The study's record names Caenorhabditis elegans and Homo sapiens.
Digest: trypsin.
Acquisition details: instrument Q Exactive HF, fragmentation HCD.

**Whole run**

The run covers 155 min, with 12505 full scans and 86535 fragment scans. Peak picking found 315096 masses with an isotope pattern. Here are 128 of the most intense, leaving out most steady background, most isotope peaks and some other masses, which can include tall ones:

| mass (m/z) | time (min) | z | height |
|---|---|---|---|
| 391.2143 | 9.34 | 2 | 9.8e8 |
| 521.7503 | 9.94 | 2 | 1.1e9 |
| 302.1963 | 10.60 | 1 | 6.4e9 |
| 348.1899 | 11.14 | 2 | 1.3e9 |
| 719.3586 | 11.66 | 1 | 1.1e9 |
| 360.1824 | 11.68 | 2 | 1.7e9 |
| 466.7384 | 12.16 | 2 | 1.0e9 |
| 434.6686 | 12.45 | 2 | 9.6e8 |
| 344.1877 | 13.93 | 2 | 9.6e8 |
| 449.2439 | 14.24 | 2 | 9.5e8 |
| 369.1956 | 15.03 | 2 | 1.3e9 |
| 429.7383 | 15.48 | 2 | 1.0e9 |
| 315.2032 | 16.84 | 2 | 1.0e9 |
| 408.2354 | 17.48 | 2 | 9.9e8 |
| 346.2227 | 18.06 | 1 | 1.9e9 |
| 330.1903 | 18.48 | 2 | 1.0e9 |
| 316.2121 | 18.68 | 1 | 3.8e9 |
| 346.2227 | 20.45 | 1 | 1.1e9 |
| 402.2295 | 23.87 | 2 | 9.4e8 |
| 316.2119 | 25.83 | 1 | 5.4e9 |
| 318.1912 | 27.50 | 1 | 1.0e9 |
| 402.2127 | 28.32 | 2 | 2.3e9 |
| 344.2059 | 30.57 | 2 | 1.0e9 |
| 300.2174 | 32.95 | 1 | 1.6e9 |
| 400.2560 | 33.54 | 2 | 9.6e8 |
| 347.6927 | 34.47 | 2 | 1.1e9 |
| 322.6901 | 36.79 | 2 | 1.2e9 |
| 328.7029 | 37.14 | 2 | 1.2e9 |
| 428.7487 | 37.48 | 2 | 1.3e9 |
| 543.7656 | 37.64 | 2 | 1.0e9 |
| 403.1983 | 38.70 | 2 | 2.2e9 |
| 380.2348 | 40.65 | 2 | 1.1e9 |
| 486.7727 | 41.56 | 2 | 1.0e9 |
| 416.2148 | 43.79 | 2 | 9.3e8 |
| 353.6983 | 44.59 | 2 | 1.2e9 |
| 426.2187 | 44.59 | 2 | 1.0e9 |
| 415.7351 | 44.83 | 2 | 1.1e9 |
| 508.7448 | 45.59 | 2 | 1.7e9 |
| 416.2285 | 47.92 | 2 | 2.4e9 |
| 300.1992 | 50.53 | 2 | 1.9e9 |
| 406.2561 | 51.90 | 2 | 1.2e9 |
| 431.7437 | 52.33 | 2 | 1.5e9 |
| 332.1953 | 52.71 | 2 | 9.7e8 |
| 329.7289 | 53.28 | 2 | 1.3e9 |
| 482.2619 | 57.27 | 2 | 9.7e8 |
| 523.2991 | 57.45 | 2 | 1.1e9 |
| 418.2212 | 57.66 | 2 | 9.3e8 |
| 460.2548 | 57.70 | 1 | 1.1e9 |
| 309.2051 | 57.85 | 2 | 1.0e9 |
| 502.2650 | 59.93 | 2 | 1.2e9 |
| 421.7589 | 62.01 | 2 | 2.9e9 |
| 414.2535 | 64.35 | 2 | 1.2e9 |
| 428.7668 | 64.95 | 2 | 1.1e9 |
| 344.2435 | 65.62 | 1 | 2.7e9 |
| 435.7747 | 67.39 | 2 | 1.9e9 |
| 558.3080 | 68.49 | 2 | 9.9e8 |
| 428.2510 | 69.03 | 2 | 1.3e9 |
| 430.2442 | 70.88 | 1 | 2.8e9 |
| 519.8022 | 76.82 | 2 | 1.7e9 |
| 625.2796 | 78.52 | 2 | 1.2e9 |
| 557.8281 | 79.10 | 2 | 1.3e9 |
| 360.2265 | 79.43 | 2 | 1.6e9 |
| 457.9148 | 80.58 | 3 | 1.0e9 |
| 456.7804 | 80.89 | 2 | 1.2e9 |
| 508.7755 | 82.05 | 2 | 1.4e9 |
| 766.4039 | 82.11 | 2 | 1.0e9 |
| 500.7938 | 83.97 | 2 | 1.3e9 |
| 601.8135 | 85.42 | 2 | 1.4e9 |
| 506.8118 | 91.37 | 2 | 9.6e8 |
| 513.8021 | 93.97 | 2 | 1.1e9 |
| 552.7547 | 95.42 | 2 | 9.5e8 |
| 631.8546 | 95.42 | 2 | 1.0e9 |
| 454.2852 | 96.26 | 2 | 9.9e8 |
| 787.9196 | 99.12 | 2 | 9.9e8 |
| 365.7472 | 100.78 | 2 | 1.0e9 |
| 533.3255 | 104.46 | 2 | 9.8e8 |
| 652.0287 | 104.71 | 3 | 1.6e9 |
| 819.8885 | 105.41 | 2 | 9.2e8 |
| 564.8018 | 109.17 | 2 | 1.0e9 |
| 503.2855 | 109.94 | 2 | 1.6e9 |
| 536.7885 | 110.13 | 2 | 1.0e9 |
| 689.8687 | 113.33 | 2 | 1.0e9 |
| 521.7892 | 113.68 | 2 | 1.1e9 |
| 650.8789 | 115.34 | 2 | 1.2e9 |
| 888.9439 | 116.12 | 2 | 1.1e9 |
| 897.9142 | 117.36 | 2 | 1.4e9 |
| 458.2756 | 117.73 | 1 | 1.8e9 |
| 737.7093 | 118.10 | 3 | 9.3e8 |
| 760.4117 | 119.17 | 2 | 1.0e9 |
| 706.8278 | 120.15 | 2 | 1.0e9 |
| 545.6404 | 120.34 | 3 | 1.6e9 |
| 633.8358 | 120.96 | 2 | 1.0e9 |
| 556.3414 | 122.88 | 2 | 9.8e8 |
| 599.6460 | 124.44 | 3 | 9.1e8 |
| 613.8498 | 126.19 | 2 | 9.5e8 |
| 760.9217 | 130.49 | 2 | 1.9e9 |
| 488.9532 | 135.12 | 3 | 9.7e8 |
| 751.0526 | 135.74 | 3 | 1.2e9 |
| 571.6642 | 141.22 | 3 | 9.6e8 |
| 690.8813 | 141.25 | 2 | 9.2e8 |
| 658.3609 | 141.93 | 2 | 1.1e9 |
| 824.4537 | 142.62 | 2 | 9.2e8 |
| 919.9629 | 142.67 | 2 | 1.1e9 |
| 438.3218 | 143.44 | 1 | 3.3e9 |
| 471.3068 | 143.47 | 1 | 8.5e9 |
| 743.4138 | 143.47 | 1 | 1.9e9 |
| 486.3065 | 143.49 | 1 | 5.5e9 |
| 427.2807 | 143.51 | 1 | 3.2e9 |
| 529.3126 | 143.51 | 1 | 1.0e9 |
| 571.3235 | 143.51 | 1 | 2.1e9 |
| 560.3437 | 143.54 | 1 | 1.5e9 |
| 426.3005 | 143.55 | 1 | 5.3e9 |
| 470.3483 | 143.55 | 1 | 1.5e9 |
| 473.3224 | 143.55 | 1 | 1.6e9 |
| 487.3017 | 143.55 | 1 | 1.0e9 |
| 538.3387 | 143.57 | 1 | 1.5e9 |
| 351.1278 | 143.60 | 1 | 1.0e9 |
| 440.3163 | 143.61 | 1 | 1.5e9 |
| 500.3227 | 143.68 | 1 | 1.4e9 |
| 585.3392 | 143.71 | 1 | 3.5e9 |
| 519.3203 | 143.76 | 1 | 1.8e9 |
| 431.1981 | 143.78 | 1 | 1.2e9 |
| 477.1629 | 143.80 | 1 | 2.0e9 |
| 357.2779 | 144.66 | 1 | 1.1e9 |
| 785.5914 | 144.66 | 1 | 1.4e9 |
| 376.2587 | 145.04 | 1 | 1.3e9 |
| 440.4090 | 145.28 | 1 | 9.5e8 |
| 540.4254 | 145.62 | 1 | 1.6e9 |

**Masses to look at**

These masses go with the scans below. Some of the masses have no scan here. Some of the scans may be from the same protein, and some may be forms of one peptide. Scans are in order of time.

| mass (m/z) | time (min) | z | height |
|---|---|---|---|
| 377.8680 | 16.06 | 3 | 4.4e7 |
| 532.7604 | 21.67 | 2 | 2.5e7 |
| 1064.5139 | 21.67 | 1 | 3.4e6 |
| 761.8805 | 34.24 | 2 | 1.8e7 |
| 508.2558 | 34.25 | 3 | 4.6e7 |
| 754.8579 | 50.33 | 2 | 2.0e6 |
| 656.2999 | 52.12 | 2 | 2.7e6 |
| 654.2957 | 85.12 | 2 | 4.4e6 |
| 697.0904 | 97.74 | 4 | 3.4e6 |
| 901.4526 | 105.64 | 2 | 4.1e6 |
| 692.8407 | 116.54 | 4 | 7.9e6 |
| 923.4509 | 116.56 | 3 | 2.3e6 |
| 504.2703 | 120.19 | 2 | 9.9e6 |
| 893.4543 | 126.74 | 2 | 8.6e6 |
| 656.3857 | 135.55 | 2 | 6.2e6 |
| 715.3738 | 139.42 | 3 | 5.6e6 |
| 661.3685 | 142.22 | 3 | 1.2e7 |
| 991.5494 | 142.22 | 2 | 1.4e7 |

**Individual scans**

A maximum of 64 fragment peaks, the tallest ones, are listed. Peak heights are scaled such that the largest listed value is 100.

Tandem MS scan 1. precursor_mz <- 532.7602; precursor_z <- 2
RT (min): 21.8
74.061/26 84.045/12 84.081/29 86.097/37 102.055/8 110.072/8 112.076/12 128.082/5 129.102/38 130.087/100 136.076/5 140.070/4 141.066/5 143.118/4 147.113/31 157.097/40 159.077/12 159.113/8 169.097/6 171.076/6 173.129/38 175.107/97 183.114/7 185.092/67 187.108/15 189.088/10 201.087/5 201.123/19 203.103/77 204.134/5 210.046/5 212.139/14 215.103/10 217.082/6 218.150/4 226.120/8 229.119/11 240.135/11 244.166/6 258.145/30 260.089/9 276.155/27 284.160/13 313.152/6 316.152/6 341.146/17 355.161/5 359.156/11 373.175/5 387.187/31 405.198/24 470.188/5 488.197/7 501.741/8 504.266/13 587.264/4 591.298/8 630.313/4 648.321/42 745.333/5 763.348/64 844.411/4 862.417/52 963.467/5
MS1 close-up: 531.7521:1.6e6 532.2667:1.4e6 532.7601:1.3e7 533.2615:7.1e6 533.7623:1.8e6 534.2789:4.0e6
What each peak is: {"130.087": "y1-NH3", "175.107": "a2", "203.103": "b2", "185.092": "b2-H2O", "763.348": "y7", "862.417": "y8", "648.321": "y6", "129.102": "y1-H2O", "173.129": "internal-TV-CO", "147.113": "y1", "387.187": "y3-H2O", "258.145": "y2-H2O", "84.081": "K-NH3 immonium", "276.155": "y2", "74.061": "a1", "405.198": "y3", "201.123": "internal-TV", "187.108": "internal-SV", "504.266": "y4", "284.160": "b3-H2O", "84.045": "E-H2O immonium", "229.119": "internal-VE", "359.156": "internal-VDGS", "215.103": "internal-VD", "260.089": "internal-DGS", "159.113": "internal-SV-CO", "102.055": "E immonium", "591.298": "y5", "183.114": "internal-TV-H2O", "169.097": "internal-SV-H2O", "316.152": "y6-NH3++", "373.175": "y7-H2O++", "963.467": "y9", "745.333": "y7-H2O", "630.313": "y6-H2O", "844.411": "y8-H2O"}
Ranked matches:
- TTVDGSVEEK | 99%
Protein: Uncharacterized protein C51G7.4 (C51G7.4, Q9N5W1)

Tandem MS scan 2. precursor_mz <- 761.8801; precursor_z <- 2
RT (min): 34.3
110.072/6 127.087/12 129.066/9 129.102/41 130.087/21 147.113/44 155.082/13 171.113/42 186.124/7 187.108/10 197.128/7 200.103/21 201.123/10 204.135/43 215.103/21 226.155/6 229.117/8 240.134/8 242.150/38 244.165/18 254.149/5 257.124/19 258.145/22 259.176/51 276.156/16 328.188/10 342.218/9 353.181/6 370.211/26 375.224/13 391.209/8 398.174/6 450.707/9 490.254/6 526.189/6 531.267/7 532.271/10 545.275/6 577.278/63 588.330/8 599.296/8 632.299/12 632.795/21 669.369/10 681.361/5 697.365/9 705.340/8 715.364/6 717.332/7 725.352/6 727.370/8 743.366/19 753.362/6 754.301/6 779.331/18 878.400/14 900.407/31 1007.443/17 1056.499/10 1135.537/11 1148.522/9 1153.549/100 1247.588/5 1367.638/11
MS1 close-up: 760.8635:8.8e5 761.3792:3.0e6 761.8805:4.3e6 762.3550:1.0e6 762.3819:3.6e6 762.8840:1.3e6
What each peak is: {"1153.549": "y11", "577.278": "y11++", "147.113": "y1", "171.113": "b2", "129.102": "y1-H2O", "242.150": "b3", "900.407": "y8", "370.211": "b4", "258.145": "y2-H2O", "632.795": "y12-NH3++", "200.103": "internal-AQ", "130.087": "y1-NH3", "215.103": "internal-DV", "257.124": "internal-GAQ", "276.156": "y2", "375.224": "y3", "155.082": "internal-PG", "632.299": "y12-H2O++", "127.087": "internal-PG-CO", "1135.537": "y11-H2O", "1056.499": "y10", "187.108": "internal-DV-CO", "201.123": "internal-VE-CO", "129.066": "internal-GA", "450.707": "y8++", "705.340": "y14++", "229.117": "internal-VE", "391.209": "internal-PGVH", "490.254": "y4", "110.072": "H immonium", "753.362": "precursor-NH3++", "353.181": "b4-NH3", "254.149": "internal-PGV"}
Ranked matches:
- LGAQPGVHGSEDVEK | 99%
Protein: Uncharacterized protein C51G7.4 (C51G7.4, Q9N5W1)

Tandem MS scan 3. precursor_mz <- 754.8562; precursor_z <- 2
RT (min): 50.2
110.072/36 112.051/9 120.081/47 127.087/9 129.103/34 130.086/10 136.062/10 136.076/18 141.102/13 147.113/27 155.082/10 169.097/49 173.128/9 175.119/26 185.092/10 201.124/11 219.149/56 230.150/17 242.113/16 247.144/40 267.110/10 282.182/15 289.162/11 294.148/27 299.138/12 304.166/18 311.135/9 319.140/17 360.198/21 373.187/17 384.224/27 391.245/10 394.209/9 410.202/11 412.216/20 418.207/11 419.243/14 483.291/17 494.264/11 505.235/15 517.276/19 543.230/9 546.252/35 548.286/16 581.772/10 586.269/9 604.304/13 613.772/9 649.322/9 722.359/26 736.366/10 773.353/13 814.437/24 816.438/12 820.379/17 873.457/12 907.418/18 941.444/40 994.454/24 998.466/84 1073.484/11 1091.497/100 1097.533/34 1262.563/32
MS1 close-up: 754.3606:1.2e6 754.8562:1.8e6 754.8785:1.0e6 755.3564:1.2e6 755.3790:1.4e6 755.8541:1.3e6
What each peak is: {"1091.497": "b11", "219.149": "a2", "120.081": "F immonium", "247.144": "b2", "546.252": "y10++", "1262.563": "y12", "175.119": "y1", "994.454": "y9", "304.166": "b3", "907.418": "y8", "319.140": "internal-FGN", "820.379": "y7", "505.235": "y4", "604.304": "y5", "299.138": "internal-NPS", "1073.484": "b11-H2O", "418.207": "b4", "289.162": "y2"}
Ranked matches:
- VFGNPSSSEVSENR | 99%
Protein: Aminomethyltransferase folate-binding domain-containing protein (CELE_F39H2.3, G5EE11)

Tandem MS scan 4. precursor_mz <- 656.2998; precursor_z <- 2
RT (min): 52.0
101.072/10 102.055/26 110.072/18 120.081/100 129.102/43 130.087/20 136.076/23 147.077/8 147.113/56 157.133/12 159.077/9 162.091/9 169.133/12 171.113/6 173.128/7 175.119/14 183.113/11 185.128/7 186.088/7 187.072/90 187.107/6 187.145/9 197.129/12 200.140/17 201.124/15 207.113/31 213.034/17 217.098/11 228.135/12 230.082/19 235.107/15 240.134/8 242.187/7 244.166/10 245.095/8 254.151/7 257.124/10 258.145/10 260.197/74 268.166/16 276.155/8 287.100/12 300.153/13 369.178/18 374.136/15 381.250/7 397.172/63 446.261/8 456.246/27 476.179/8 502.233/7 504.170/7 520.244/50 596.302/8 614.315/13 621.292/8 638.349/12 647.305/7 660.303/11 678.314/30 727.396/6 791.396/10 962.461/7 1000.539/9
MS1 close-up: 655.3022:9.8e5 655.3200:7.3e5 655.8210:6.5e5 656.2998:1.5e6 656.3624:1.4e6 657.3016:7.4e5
What each peak is: {"120.081": "F immonium", "147.113": "y1", "520.244": "y4", "129.102": "y1-H2O", "207.113": "a2", "678.314": "y6", "456.246": "y4-CH4SO", "102.055": "E immonium", "130.087": "y1-NH3", "374.136": "internal-PM[Oxidation]E", "235.107": "b2", "614.315": "y6-CH4SO", "287.100": "internal-DGN", "660.303": "y6-H2O", "217.098": "b2-H2O", "791.396": "y7", "258.145": "y2-H2O", "621.292": "y5", "276.155": "y2", "502.233": "y4-H2O", "504.170": "b5-NH3", "962.461": "y9", "727.396": "y7-CH4SO"}
Ranked matches:
- FSDGNLGTPM[Oxidation]EK | 80%
- FSDGNLGTP[Oxidation]MEK | 20%
Protein: SKN-1 Dependent Zygotic transcript (sdz-27, Q93932)

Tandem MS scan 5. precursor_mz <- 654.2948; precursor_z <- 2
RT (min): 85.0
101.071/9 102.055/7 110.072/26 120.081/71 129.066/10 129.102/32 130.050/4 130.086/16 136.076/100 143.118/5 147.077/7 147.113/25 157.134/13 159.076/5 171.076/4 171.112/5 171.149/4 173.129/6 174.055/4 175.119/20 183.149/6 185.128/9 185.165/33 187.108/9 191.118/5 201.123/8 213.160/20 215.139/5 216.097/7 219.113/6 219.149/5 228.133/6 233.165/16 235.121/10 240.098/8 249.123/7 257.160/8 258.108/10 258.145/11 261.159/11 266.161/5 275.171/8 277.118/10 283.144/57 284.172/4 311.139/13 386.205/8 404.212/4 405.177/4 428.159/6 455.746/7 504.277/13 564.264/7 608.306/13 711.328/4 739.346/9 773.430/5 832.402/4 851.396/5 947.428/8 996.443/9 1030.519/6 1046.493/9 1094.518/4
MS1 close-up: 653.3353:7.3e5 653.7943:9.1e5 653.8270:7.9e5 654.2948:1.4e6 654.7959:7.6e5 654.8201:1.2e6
What each peak is: {"136.076": "Y immonium", "120.081": "F immonium", "283.144": "a2", "129.102": "y1-H2O", "147.113": "y1", "130.086": "y1-NH3", "311.139": "b2", "608.306": "y5", "258.145": "y2-NH3", "277.118": "internal-FE", "258.108": "internal-EQ", "739.346": "y6", "996.443": "y8", "101.071": "Q immonium", "257.160": "y2-H2O", "386.205": "y3-H2O", "275.171": "y2", "240.098": "internal-EQ-H2O", "102.055": "E immonium", "249.123": "internal-FE-CO", "405.177": "internal-FEQ", "404.212": "y3"}
Ranked matches:
- YFEQMGFEQK with an M+1 precursor | 99%
Protein: SKN-1 Dependent Zygotic transcript (sdz-27, Q93932)

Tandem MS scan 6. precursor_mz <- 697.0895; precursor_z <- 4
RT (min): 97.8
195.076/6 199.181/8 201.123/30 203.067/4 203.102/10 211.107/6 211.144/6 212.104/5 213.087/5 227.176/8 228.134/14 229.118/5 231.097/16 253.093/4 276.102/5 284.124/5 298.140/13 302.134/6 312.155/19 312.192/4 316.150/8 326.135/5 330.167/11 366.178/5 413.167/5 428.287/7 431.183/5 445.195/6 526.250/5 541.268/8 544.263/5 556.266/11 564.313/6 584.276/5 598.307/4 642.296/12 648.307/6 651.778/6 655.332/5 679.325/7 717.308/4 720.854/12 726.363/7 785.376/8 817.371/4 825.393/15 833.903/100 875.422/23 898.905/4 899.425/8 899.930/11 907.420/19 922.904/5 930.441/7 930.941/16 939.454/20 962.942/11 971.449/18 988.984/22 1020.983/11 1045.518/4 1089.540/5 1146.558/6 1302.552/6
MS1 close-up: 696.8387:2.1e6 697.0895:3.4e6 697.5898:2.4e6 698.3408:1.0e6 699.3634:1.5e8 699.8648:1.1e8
What each peak is: {"833.903": "y13++", "201.123": "b2", "875.422": "y14-CH4SO++", "988.984": "y16-CH4SO++", "939.454": "y15-CH4SO++", "907.420": "y14++", "312.155": "b3-H2O", "971.449": "y15++", "231.097": "internal-TE", "825.393": "y13-NH3++", "228.134": "internal-VQ", "298.140": "internal-DSI-H2O", "720.854": "y11++", "962.942": "y15-NH3++", "556.266": "y13+++", "1020.983": "y16++", "330.167": "b3", "203.102": "internal-TE-CO", "316.150": "internal-DSI", "785.376": "y12++", "726.363": "b7-H2O", "302.134": "internal-VDS", "445.195": "internal-TEVD", "211.107": "internal-EV-H2O", "284.124": "internal-VDS-H2O", "213.087": "internal-TE-H2O", "655.332": "y10++", "276.102": "internal-QM[Oxidation]", "229.118": "internal-EV", "544.263": "b5", "526.250": "b5-H2O", "598.307": "y9++", "898.905": "y14-NH3++", "203.067": "internal-DS"}
Ranked matches:
- VTEVDSIVQM[Oxidation]PEMNHQEVEELRR with an M+1 precursor | 99%
Protein: SKN-1 Dependent Zygotic transcript (sdz-27, Q93932)

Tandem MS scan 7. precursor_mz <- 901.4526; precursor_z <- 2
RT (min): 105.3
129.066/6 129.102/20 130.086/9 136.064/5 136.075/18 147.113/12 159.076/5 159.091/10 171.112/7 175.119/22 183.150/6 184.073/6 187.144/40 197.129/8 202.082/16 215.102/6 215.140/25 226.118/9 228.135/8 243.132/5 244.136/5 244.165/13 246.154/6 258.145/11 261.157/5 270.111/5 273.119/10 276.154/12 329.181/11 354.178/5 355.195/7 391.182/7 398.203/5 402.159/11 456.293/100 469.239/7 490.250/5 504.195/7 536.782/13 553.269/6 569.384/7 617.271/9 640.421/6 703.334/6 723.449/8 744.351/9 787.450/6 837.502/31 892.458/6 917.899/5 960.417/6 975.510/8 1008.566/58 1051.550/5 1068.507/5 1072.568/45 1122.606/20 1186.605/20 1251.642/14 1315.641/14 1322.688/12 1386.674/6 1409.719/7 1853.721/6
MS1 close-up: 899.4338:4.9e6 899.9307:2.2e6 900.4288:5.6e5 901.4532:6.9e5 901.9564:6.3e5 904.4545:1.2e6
What each peak is: {"456.293": "y4", "1008.566": "y10-CH4SO", "1072.568": "y10", "187.144": "a2", "215.140": "b2", "175.119": "y1", "1122.606": "y11-CH4SO", "1186.605": "y11", "202.082": "internal-NS", "1315.641": "y12", "536.782": "y10++", "1322.688": "y13-CH4SO", "402.159": "internal-NSAE", "329.181": "b3", "273.119": "internal-NSA", "228.135": "internal-IN", "975.510": "y9", "723.449": "y7-CH4SO", "197.129": "b2-H2O", "504.195": "internal-PGMM[Oxidation]A", "469.239": "b5-H2O", "1409.719": "y14-CH4SO", "569.384": "y5", "184.073": "internal-NS-H2O", "1386.674": "y13", "246.154": "y2", "892.458": "precursor-H2O++", "787.450": "y7", "640.421": "y6", "398.203": "b4-H2O", "159.076": "internal-SA"}
Ranked matches:
- TINSAENPGMM[Oxidation]AIPLAR | 95%
Protein: Uncharacterized protein C51G7.4 (C51G7.4, Q9N5W1)

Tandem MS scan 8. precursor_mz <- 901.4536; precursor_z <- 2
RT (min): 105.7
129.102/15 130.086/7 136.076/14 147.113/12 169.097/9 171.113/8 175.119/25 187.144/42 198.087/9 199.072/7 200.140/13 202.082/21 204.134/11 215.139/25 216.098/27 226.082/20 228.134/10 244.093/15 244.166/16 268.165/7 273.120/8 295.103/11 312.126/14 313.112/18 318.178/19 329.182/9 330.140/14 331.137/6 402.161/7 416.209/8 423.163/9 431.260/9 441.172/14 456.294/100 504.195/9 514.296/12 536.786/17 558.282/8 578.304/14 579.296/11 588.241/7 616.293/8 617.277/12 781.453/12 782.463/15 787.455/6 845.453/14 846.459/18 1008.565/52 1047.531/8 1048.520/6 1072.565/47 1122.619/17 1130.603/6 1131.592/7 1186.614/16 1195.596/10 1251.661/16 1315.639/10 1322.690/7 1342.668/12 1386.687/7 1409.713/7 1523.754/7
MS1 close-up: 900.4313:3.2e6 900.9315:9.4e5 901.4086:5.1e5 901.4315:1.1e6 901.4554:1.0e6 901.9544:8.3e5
The same precursor as scan 7 and at about the same time. Recurring here: that scan's y1, y4, y7, y10, y10++, y11, y12 and y13.
What each peak is: {"456.294": "y4", "1008.565": "y10-CH4SO", "1072.565": "y10", "187.144": "a2", "175.119": "y1", "215.139": "b2", "536.786": "y10++", "1251.661": "y12-CH4SO", "1186.614": "y11", "617.277": "internal-PGMM[Oxidation]AI", "1315.639": "y12", "329.182": "b3", "504.195": "internal-PGMM[Oxidation]A", "273.120": "internal-NSA", "616.293": "b6", "402.161": "internal-NSAE", "1322.690": "y13-CH4SO", "1409.713": "y14-CH4SO", "1386.687": "y13", "787.455": "y7"}
Ranked matches:
- TINSAENPGMM[Oxidation]AIPLAR | 90%
- TINSAENPGM[Oxidation]MAIPLAR | 5%
Protein: Uncharacterized protein C51G7.4 (C51G7.4, Q9N5W1)

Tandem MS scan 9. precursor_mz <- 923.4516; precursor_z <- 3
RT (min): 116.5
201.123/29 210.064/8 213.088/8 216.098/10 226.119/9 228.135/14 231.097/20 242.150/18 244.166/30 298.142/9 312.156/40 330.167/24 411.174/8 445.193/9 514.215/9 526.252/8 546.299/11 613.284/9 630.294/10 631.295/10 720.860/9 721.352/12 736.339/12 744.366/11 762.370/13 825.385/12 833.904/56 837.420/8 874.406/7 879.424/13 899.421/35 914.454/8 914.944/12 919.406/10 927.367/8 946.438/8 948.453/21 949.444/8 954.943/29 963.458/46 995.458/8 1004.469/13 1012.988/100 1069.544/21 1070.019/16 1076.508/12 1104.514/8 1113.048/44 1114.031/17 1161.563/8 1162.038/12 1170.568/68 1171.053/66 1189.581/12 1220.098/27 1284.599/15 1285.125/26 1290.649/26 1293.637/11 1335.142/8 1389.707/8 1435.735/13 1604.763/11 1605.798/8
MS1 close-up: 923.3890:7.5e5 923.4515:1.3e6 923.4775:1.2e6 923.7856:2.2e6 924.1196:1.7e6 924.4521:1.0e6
What each peak is: {"1012.988": "y16++", "1170.568": "y19++", "833.904": "y13++", "963.458": "y15++", "1113.048": "y18++", "312.156": "b3-H2O", "899.421": "y14++", "201.123": "b2", "954.943": "y15-NH3++", "1220.098": "y20++", "330.167": "b3", "1069.544": "y17++", "231.097": "internal-TE", "1284.599": "y21++", "228.135": "internal-VQ", "1004.469": "y16-NH3++", "825.385": "y13-NH3++", "1162.038": "y19-NH3++", "744.366": "b7", "631.295": "b6", "720.860": "y11++", "445.193": "internal-TEVD", "613.284": "b6-H2O", "213.088": "internal-TE-H2O", "1104.514": "y18-NH3++", "1335.142": "y22++", "526.252": "b5-H2O", "1161.563": "y19-H2O++"}
Ranked matches:
- VTEVDSIVQMPEMNHQEVEELRR | 99%
Protein: SKN-1 Dependent Zygotic transcript (sdz-27, Q93932)

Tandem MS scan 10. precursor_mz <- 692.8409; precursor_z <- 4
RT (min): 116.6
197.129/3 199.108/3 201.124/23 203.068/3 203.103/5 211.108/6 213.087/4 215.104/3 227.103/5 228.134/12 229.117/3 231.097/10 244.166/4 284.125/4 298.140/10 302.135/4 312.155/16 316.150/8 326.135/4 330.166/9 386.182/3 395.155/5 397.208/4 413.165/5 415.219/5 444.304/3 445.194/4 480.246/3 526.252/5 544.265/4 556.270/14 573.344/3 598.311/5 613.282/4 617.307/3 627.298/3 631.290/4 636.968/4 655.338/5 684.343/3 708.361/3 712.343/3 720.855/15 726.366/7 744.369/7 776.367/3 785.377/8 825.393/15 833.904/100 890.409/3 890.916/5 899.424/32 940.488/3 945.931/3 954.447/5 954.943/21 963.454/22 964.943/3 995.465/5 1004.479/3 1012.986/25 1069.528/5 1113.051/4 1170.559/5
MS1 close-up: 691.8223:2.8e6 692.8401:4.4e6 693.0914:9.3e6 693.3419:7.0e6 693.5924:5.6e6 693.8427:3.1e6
Same neutral mass as scan 9, at another charge and at about the same time. The peaks in common include that scan's y11++, y13++, y14++, y15++, y16++, y17++, y18++ and y19++.
What each peak is: {"833.904": "y13++", "899.424": "y14++", "1012.986": "y16++", "201.124": "b2", "963.454": "y15++", "954.943": "y15-NH3++", "312.155": "b3-H2O", "720.855": "y11++", "825.393": "y13-NH3++", "556.270": "y13+++", "228.134": "internal-VQ", "231.097": "internal-TE", "298.140": "internal-DSI-H2O", "330.166": "b3", "785.377": "y12++", "316.150": "internal-DSI", "744.369": "b7", "726.366": "b7-H2O", "211.108": "internal-EV-H2O", "890.916": "y14-NH3++", "1170.559": "y19++", "415.219": "internal-VDSI", "954.447": "y15-H2O++", "203.103": "internal-TE-CO", "526.252": "b5-H2O", "598.311": "y9++", "1069.528": "y17++", "655.338": "y10++", "227.103": "internal-PE", "1113.051": "y18++", "284.125": "internal-VDS-H2O", "302.135": "internal-VDS", "544.265": "b5", "213.087": "internal-TE-H2O", "613.282": "b6-H2O", "445.194": "internal-TEVD", "631.290": "b6", "444.304": "y3", "229.117": "internal-EV", "1004.479": "y16-NH3++", "215.104": "internal-VD", "573.344": "y4", "712.343": "y11-NH3++", "776.367": "y12-H2O++", "203.068": "internal-DS", "199.108": "internal-PE-CO"}
Ranked matches:
- VTEVDSIVQMPEMNHQEVEELRR | 99%
Protein: SKN-1 Dependent Zygotic transcript (sdz-27, Q93932)

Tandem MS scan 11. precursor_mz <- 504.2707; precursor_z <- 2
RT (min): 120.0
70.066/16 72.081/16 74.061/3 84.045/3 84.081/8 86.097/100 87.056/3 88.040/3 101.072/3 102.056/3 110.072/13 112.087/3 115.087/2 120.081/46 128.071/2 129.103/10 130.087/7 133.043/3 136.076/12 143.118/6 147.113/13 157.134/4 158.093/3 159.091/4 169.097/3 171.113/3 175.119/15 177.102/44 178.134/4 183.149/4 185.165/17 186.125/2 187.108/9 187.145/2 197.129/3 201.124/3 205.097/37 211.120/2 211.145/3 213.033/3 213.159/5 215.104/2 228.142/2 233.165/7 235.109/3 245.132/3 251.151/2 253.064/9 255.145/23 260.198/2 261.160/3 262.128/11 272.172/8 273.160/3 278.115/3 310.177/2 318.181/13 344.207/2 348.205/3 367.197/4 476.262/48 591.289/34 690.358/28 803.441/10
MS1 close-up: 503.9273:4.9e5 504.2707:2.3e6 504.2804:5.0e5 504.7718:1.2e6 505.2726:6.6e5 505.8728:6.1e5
What each peak is: {"86.097": "L/I immonium", "476.262": "y4", "120.081": "F immonium", "177.102": "a2", "205.097": "b2", "591.289": "y5", "690.358": "y6", "255.145": "y2-NH3", "185.165": "internal-LV-CO", "72.081": "V immonium", "70.066": "P immonium", "175.119": "y1", "318.181": "b3", "803.441": "y7", "187.108": "internal-VD-CO", "272.172": "y2", "233.165": "internal-FL-CO", "213.159": "internal-LV", "261.160": "internal-FL", "88.040": "D immonium", "112.087": "R-NH3 immonium", "158.093": "y1-NH3", "215.104": "internal-VD"}
Ranked matches:
- GFLVDGFPR | 99%
Protein: UMP-CMP kinase 2 (F40F8.1, Q20230)

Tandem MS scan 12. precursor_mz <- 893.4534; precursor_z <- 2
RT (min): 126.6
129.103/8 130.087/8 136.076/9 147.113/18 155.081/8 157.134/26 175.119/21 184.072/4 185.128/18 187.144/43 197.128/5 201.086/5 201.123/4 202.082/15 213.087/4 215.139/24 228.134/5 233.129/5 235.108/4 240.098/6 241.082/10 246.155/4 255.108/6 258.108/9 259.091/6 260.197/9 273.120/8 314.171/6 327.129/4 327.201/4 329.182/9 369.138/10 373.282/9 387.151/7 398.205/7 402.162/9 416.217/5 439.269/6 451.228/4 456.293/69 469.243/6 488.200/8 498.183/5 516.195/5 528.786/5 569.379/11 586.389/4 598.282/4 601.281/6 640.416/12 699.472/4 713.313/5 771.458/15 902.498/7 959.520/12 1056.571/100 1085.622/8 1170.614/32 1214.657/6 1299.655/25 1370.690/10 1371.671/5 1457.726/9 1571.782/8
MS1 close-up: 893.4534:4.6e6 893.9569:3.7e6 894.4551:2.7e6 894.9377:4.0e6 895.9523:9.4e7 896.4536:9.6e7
Against scan 7, this peptide measures about 16.00 Da lighter. The peaks in common include scan 7's b2, b3, y1, y2, y4, y5 and y6. Shifted by that mass, divided by the ion's charge: that scan's y7 to 771.458, y9 to 959.520, y10 to 1056.571, y10++ to 528.786, y11 to 1170.614.
What each peak is: {"1056.571": "y10", "456.293": "y4", "187.144": "a2", "1170.614": "y11", "157.134": "internal-AI-CO", "1299.655": "y12", "215.139": "b2", "175.119": "y1", "185.128": "internal-AI", "771.458": "y7", "202.082": "internal-NS", "959.520": "y9", "640.416": "y6", "569.379": "y5", "1370.690": "y13", "329.182": "b3", "1457.726": "y14", "402.162": "internal-NSAE", "1571.782": "y15", "273.120": "internal-NSA", "155.081": "internal-PG", "488.200": "internal-PGMMA", "902.498": "y8", "398.205": "b4-H2O", "439.269": "y4-NH3", "469.243": "b5-H2O", "601.281": "internal-PGMMAI", "255.108": "internal-NSA-H2O", "197.128": "b2-H2O", "228.134": "internal-IN", "416.217": "b4", "201.086": "internal-AE", "713.313": "b7-NH3", "528.786": "y10++", "598.282": "b6-H2O", "184.072": "internal-NS-H2O", "246.155": "y2"}
Ranked matches:
- TINSAENPGMMAIPLAR | 99%
Protein: Uncharacterized protein C51G7.4 (C51G7.4, Q9N5W1)

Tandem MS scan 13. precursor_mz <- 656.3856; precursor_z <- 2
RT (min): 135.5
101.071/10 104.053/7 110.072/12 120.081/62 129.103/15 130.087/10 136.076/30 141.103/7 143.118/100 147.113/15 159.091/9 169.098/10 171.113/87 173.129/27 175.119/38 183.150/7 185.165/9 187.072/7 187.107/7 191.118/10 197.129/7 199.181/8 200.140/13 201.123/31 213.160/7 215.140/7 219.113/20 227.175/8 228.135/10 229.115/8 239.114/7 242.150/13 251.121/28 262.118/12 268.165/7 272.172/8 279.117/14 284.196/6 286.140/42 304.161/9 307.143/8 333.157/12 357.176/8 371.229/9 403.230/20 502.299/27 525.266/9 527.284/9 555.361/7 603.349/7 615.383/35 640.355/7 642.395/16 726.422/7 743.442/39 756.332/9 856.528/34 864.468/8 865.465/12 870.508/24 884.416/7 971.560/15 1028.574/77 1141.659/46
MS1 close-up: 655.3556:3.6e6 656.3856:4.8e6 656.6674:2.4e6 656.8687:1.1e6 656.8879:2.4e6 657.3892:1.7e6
What each peak is: {"143.118": "a2", "171.113": "b2", "1028.574": "y9", "1141.659": "y10", "286.140": "internal-LGD", "743.442": "y6", "175.119": "y1", "615.383": "y5", "856.528": "y7", "502.299": "y4", "403.230": "y3", "971.560": "y8", "242.150": "internal-LQ", "101.071": "Q immonium", "304.161": "y2", "185.165": "internal-VL-CO", "357.176": "internal-DLQ", "213.160": "internal-VL", "726.422": "y6-NH3", "284.196": "b3"}
Ranked matches:
- AVLGDLQIVVER | 99%
Protein: Transmembrane protein 115 (CELE_F11A10.6, Q9U3K1)

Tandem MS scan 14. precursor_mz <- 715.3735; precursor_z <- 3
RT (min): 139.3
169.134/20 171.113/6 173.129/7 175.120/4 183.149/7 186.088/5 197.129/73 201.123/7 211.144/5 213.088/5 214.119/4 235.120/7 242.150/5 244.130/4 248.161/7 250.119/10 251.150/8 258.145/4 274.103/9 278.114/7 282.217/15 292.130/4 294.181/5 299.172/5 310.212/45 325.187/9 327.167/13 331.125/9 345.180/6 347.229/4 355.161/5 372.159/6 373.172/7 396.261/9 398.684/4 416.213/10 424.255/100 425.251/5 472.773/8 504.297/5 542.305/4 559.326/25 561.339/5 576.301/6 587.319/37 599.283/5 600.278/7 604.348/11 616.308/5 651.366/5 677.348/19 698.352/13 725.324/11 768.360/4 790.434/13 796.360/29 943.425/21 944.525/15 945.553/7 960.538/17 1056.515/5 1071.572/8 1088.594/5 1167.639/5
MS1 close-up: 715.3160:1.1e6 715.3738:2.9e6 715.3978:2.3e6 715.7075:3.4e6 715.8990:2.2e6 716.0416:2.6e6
What each peak is: {"796.360": "b8", "943.425": "b9", "677.348": "y6", "960.538": "y9", "790.434": "y7", "725.324": "b7", "331.125": "internal-DTN", "1071.572": "y10-NH3", "251.150": "b2", "248.161": "y2", "576.301": "y5", "1056.515": "b10", "1088.594": "y10", "299.172": "internal-LQG", "398.684": "b8++", "347.229": "y3", "768.360": "a8"}
Ranked matches:
- LHGSDTNAFLQGLITNDVTK | 99%
Protein: Aminomethyltransferase folate-binding domain-containing protein (CELE_F39H2.3, G5EE11)

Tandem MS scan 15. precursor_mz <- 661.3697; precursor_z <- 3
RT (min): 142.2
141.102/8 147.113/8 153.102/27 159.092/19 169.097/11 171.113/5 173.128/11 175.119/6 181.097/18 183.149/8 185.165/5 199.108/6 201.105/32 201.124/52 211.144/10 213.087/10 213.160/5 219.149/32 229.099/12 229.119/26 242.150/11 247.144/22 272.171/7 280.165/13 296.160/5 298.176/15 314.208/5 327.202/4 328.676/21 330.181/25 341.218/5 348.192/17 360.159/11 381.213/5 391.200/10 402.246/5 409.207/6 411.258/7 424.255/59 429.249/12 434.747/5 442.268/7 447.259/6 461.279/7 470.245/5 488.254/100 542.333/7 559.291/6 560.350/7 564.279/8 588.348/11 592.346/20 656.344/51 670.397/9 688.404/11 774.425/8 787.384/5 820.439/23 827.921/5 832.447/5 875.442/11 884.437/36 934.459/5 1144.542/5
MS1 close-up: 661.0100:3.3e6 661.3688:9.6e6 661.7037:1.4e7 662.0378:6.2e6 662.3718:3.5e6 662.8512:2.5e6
What each peak is: {"488.254": "y4", "424.255": "y4-CH4SO", "201.124": "internal-TV", "656.344": "y6", "884.437": "y8", "201.105": "internal-PM-CO", "219.149": "a2", "330.181": "b3-H2O", "820.439": "y8-CH4SO", "247.144": "b2", "328.676": "y6++", "592.346": "y6-CH4SO", "181.097": "internal-PT-H2O", "348.192": "b3", "298.176": "internal-PTV", "280.165": "internal-PTV-H2O", "229.099": "internal-PM", "429.249": "b4-H2O", "173.128": "internal-TV-CO", "242.150": "internal-LQ", "169.097": "internal-PA", "688.404": "b6", "391.200": "y3", "211.144": "internal-IP", "670.397": "b6-H2O", "147.113": "y1", "141.102": "internal-PA-CO", "183.149": "internal-IP-CO", "542.333": "b5-H2O", "411.258": "internal-PTVI", "442.268": "internal-TVLQ", "560.350": "b5", "461.279": "internal-FTVL", "199.108": "internal-PT", "559.291": "y5", "447.259": "b4", "341.218": "internal-VLQ", "213.160": "internal-VL", "787.384": "y7", "314.208": "internal-TVL", "171.113": "internal-PT-CO", "470.245": "y4-H2O", "185.165": "internal-VL-CO", "327.202": "y3-CH4SO"}
Ranked matches:
- VFTVLQPTVIPMPAPPM[Oxidation]K | 90%
- VFTVLQPTVIPMPAPP[Oxidation]MK | 5%
Protein: Uncharacterized protein C51G7.4 (C51G7.4, Q9N5W1)

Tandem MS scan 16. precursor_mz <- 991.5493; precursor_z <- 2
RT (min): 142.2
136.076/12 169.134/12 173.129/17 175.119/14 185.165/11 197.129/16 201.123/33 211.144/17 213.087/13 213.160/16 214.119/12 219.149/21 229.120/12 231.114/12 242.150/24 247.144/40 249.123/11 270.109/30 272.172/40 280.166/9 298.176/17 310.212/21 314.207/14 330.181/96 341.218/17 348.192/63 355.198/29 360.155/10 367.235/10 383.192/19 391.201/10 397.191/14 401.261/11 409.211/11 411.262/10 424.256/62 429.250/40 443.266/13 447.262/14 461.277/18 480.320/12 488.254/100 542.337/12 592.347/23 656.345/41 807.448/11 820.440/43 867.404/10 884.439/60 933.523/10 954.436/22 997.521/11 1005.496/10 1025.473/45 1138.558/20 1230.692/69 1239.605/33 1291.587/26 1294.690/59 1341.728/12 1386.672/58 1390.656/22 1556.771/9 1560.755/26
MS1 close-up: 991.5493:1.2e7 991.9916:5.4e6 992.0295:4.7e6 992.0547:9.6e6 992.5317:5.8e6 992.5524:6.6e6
Same neutral mass as scan 15, in a different charge state and at about the same time. The peaks in common include scan 15's b2, b3, b4, y3, y4, y6 and y8.
What each peak is: {"488.254": "y4", "330.181": "b3-H2O", "1230.692": "y12-CH4SO", "348.192": "b3", "424.256": "y4-CH4SO", "884.439": "y8", "1294.690": "y12", "820.440": "y8-CH4SO", "656.345": "y6", "247.144": "b2", "429.250": "b4-H2O", "592.347": "y6-CH4SO", "310.212": "internal-VIP", "219.149": "a2", "461.277": "internal-FTVL", "341.218": "internal-VLQ", "298.176": "internal-PTV", "397.191": "internal-PMPA", "447.262": "b4", "314.207": "internal-TVL", "542.337": "b5-H2O", "997.521": "y9", "391.201": "y3", "411.262": "internal-PTVI", "933.523": "y9-CH4SO", "867.404": "y8-NH3", "280.166": "internal-PTV-H2O"}
Ranked matches:
- VFTVLQPTVIPMPAPPM[Oxidation]K | 90%
- VFTVLQPTVIPMPAPP[Oxidation]MK | 10%
Protein: Uncharacterized protein C51G7.4 (C51G7.4, Q9N5W1)

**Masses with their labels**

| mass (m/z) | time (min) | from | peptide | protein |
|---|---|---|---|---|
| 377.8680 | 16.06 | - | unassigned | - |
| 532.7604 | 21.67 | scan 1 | TTVDGSVEEK | C51G7.4 |
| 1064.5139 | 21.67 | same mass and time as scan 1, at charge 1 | TTVDGSVEEK | C51G7.4 |
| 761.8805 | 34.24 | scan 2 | LGAQPGVHGSEDVEK | C51G7.4 |
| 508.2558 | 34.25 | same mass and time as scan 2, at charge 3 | LGAQPGVHGSEDVEK | C51G7.4 |
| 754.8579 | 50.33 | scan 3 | VFGNPSSSEVSENR | Aminomethyltransferase folate-binding domain-containing protein (G5EE11) |
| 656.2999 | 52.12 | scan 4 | FSDGNLGTPM[Oxidation]EK (site uncertain) | sdz-27 |
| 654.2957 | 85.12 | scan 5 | YFEQMGFEQK with an M+1 precursor | sdz-27 |
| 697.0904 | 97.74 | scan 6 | VTEVDSIVQM[Oxidation]PEMNHQEVEELRR with an M+1 precursor | sdz-27 |
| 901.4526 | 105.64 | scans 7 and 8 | TINSAENPGMM[Oxidation]AIPLAR | C51G7.4 |
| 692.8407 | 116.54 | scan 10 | VTEVDSIVQMPEMNHQEVEELRR | sdz-27 |
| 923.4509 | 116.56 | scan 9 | VTEVDSIVQMPEMNHQEVEELRR | sdz-27 |
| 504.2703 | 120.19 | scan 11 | GFLVDGFPR | F40F8.1 |
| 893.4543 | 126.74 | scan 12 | TINSAENPGMMAIPLAR | C51G7.4 |
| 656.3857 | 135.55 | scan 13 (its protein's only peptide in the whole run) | AVLGDLQIVVER | Transmembrane protein 115 (Q9U3K1) (rests on one peptide) |
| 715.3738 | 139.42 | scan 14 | LHGSDTNAFLQGLITNDVTK | Aminomethyltransferase folate-binding domain-containing protein (G5EE11) |
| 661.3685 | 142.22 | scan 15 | VFTVLQPTVIPMPAPPM[Oxidation]K (site uncertain) | C51G7.4 |
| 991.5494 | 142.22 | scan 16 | VFTVLQPTVIPMPAPPM[Oxidation]K (site uncertain) | C51G7.4 |

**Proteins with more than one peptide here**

- Scans 1, 2, 7, 8, 12, 15 and 16: 4 peptides of Uncharacterized protein C51G7.4 (C51G7.4, Q9N5W1). These scans cover residues 31-45, 54-71, 139-155 and 171-180 of its 579 residues.
- Scans 3 and 14: 2 peptides of Aminomethyltransferase folate-binding domain-containing protein (CELE_F39H2.3, G5EE11). These scans cover residues 17-36 and 126-139 of its 280 residues.
- Scans 4, 5, 6, 9 and 10: 3 peptides of SKN-1 Dependent Zygotic transcript (sdz-27, Q93932). These scans cover residues 29-50 and 111-133 of its 206 residues.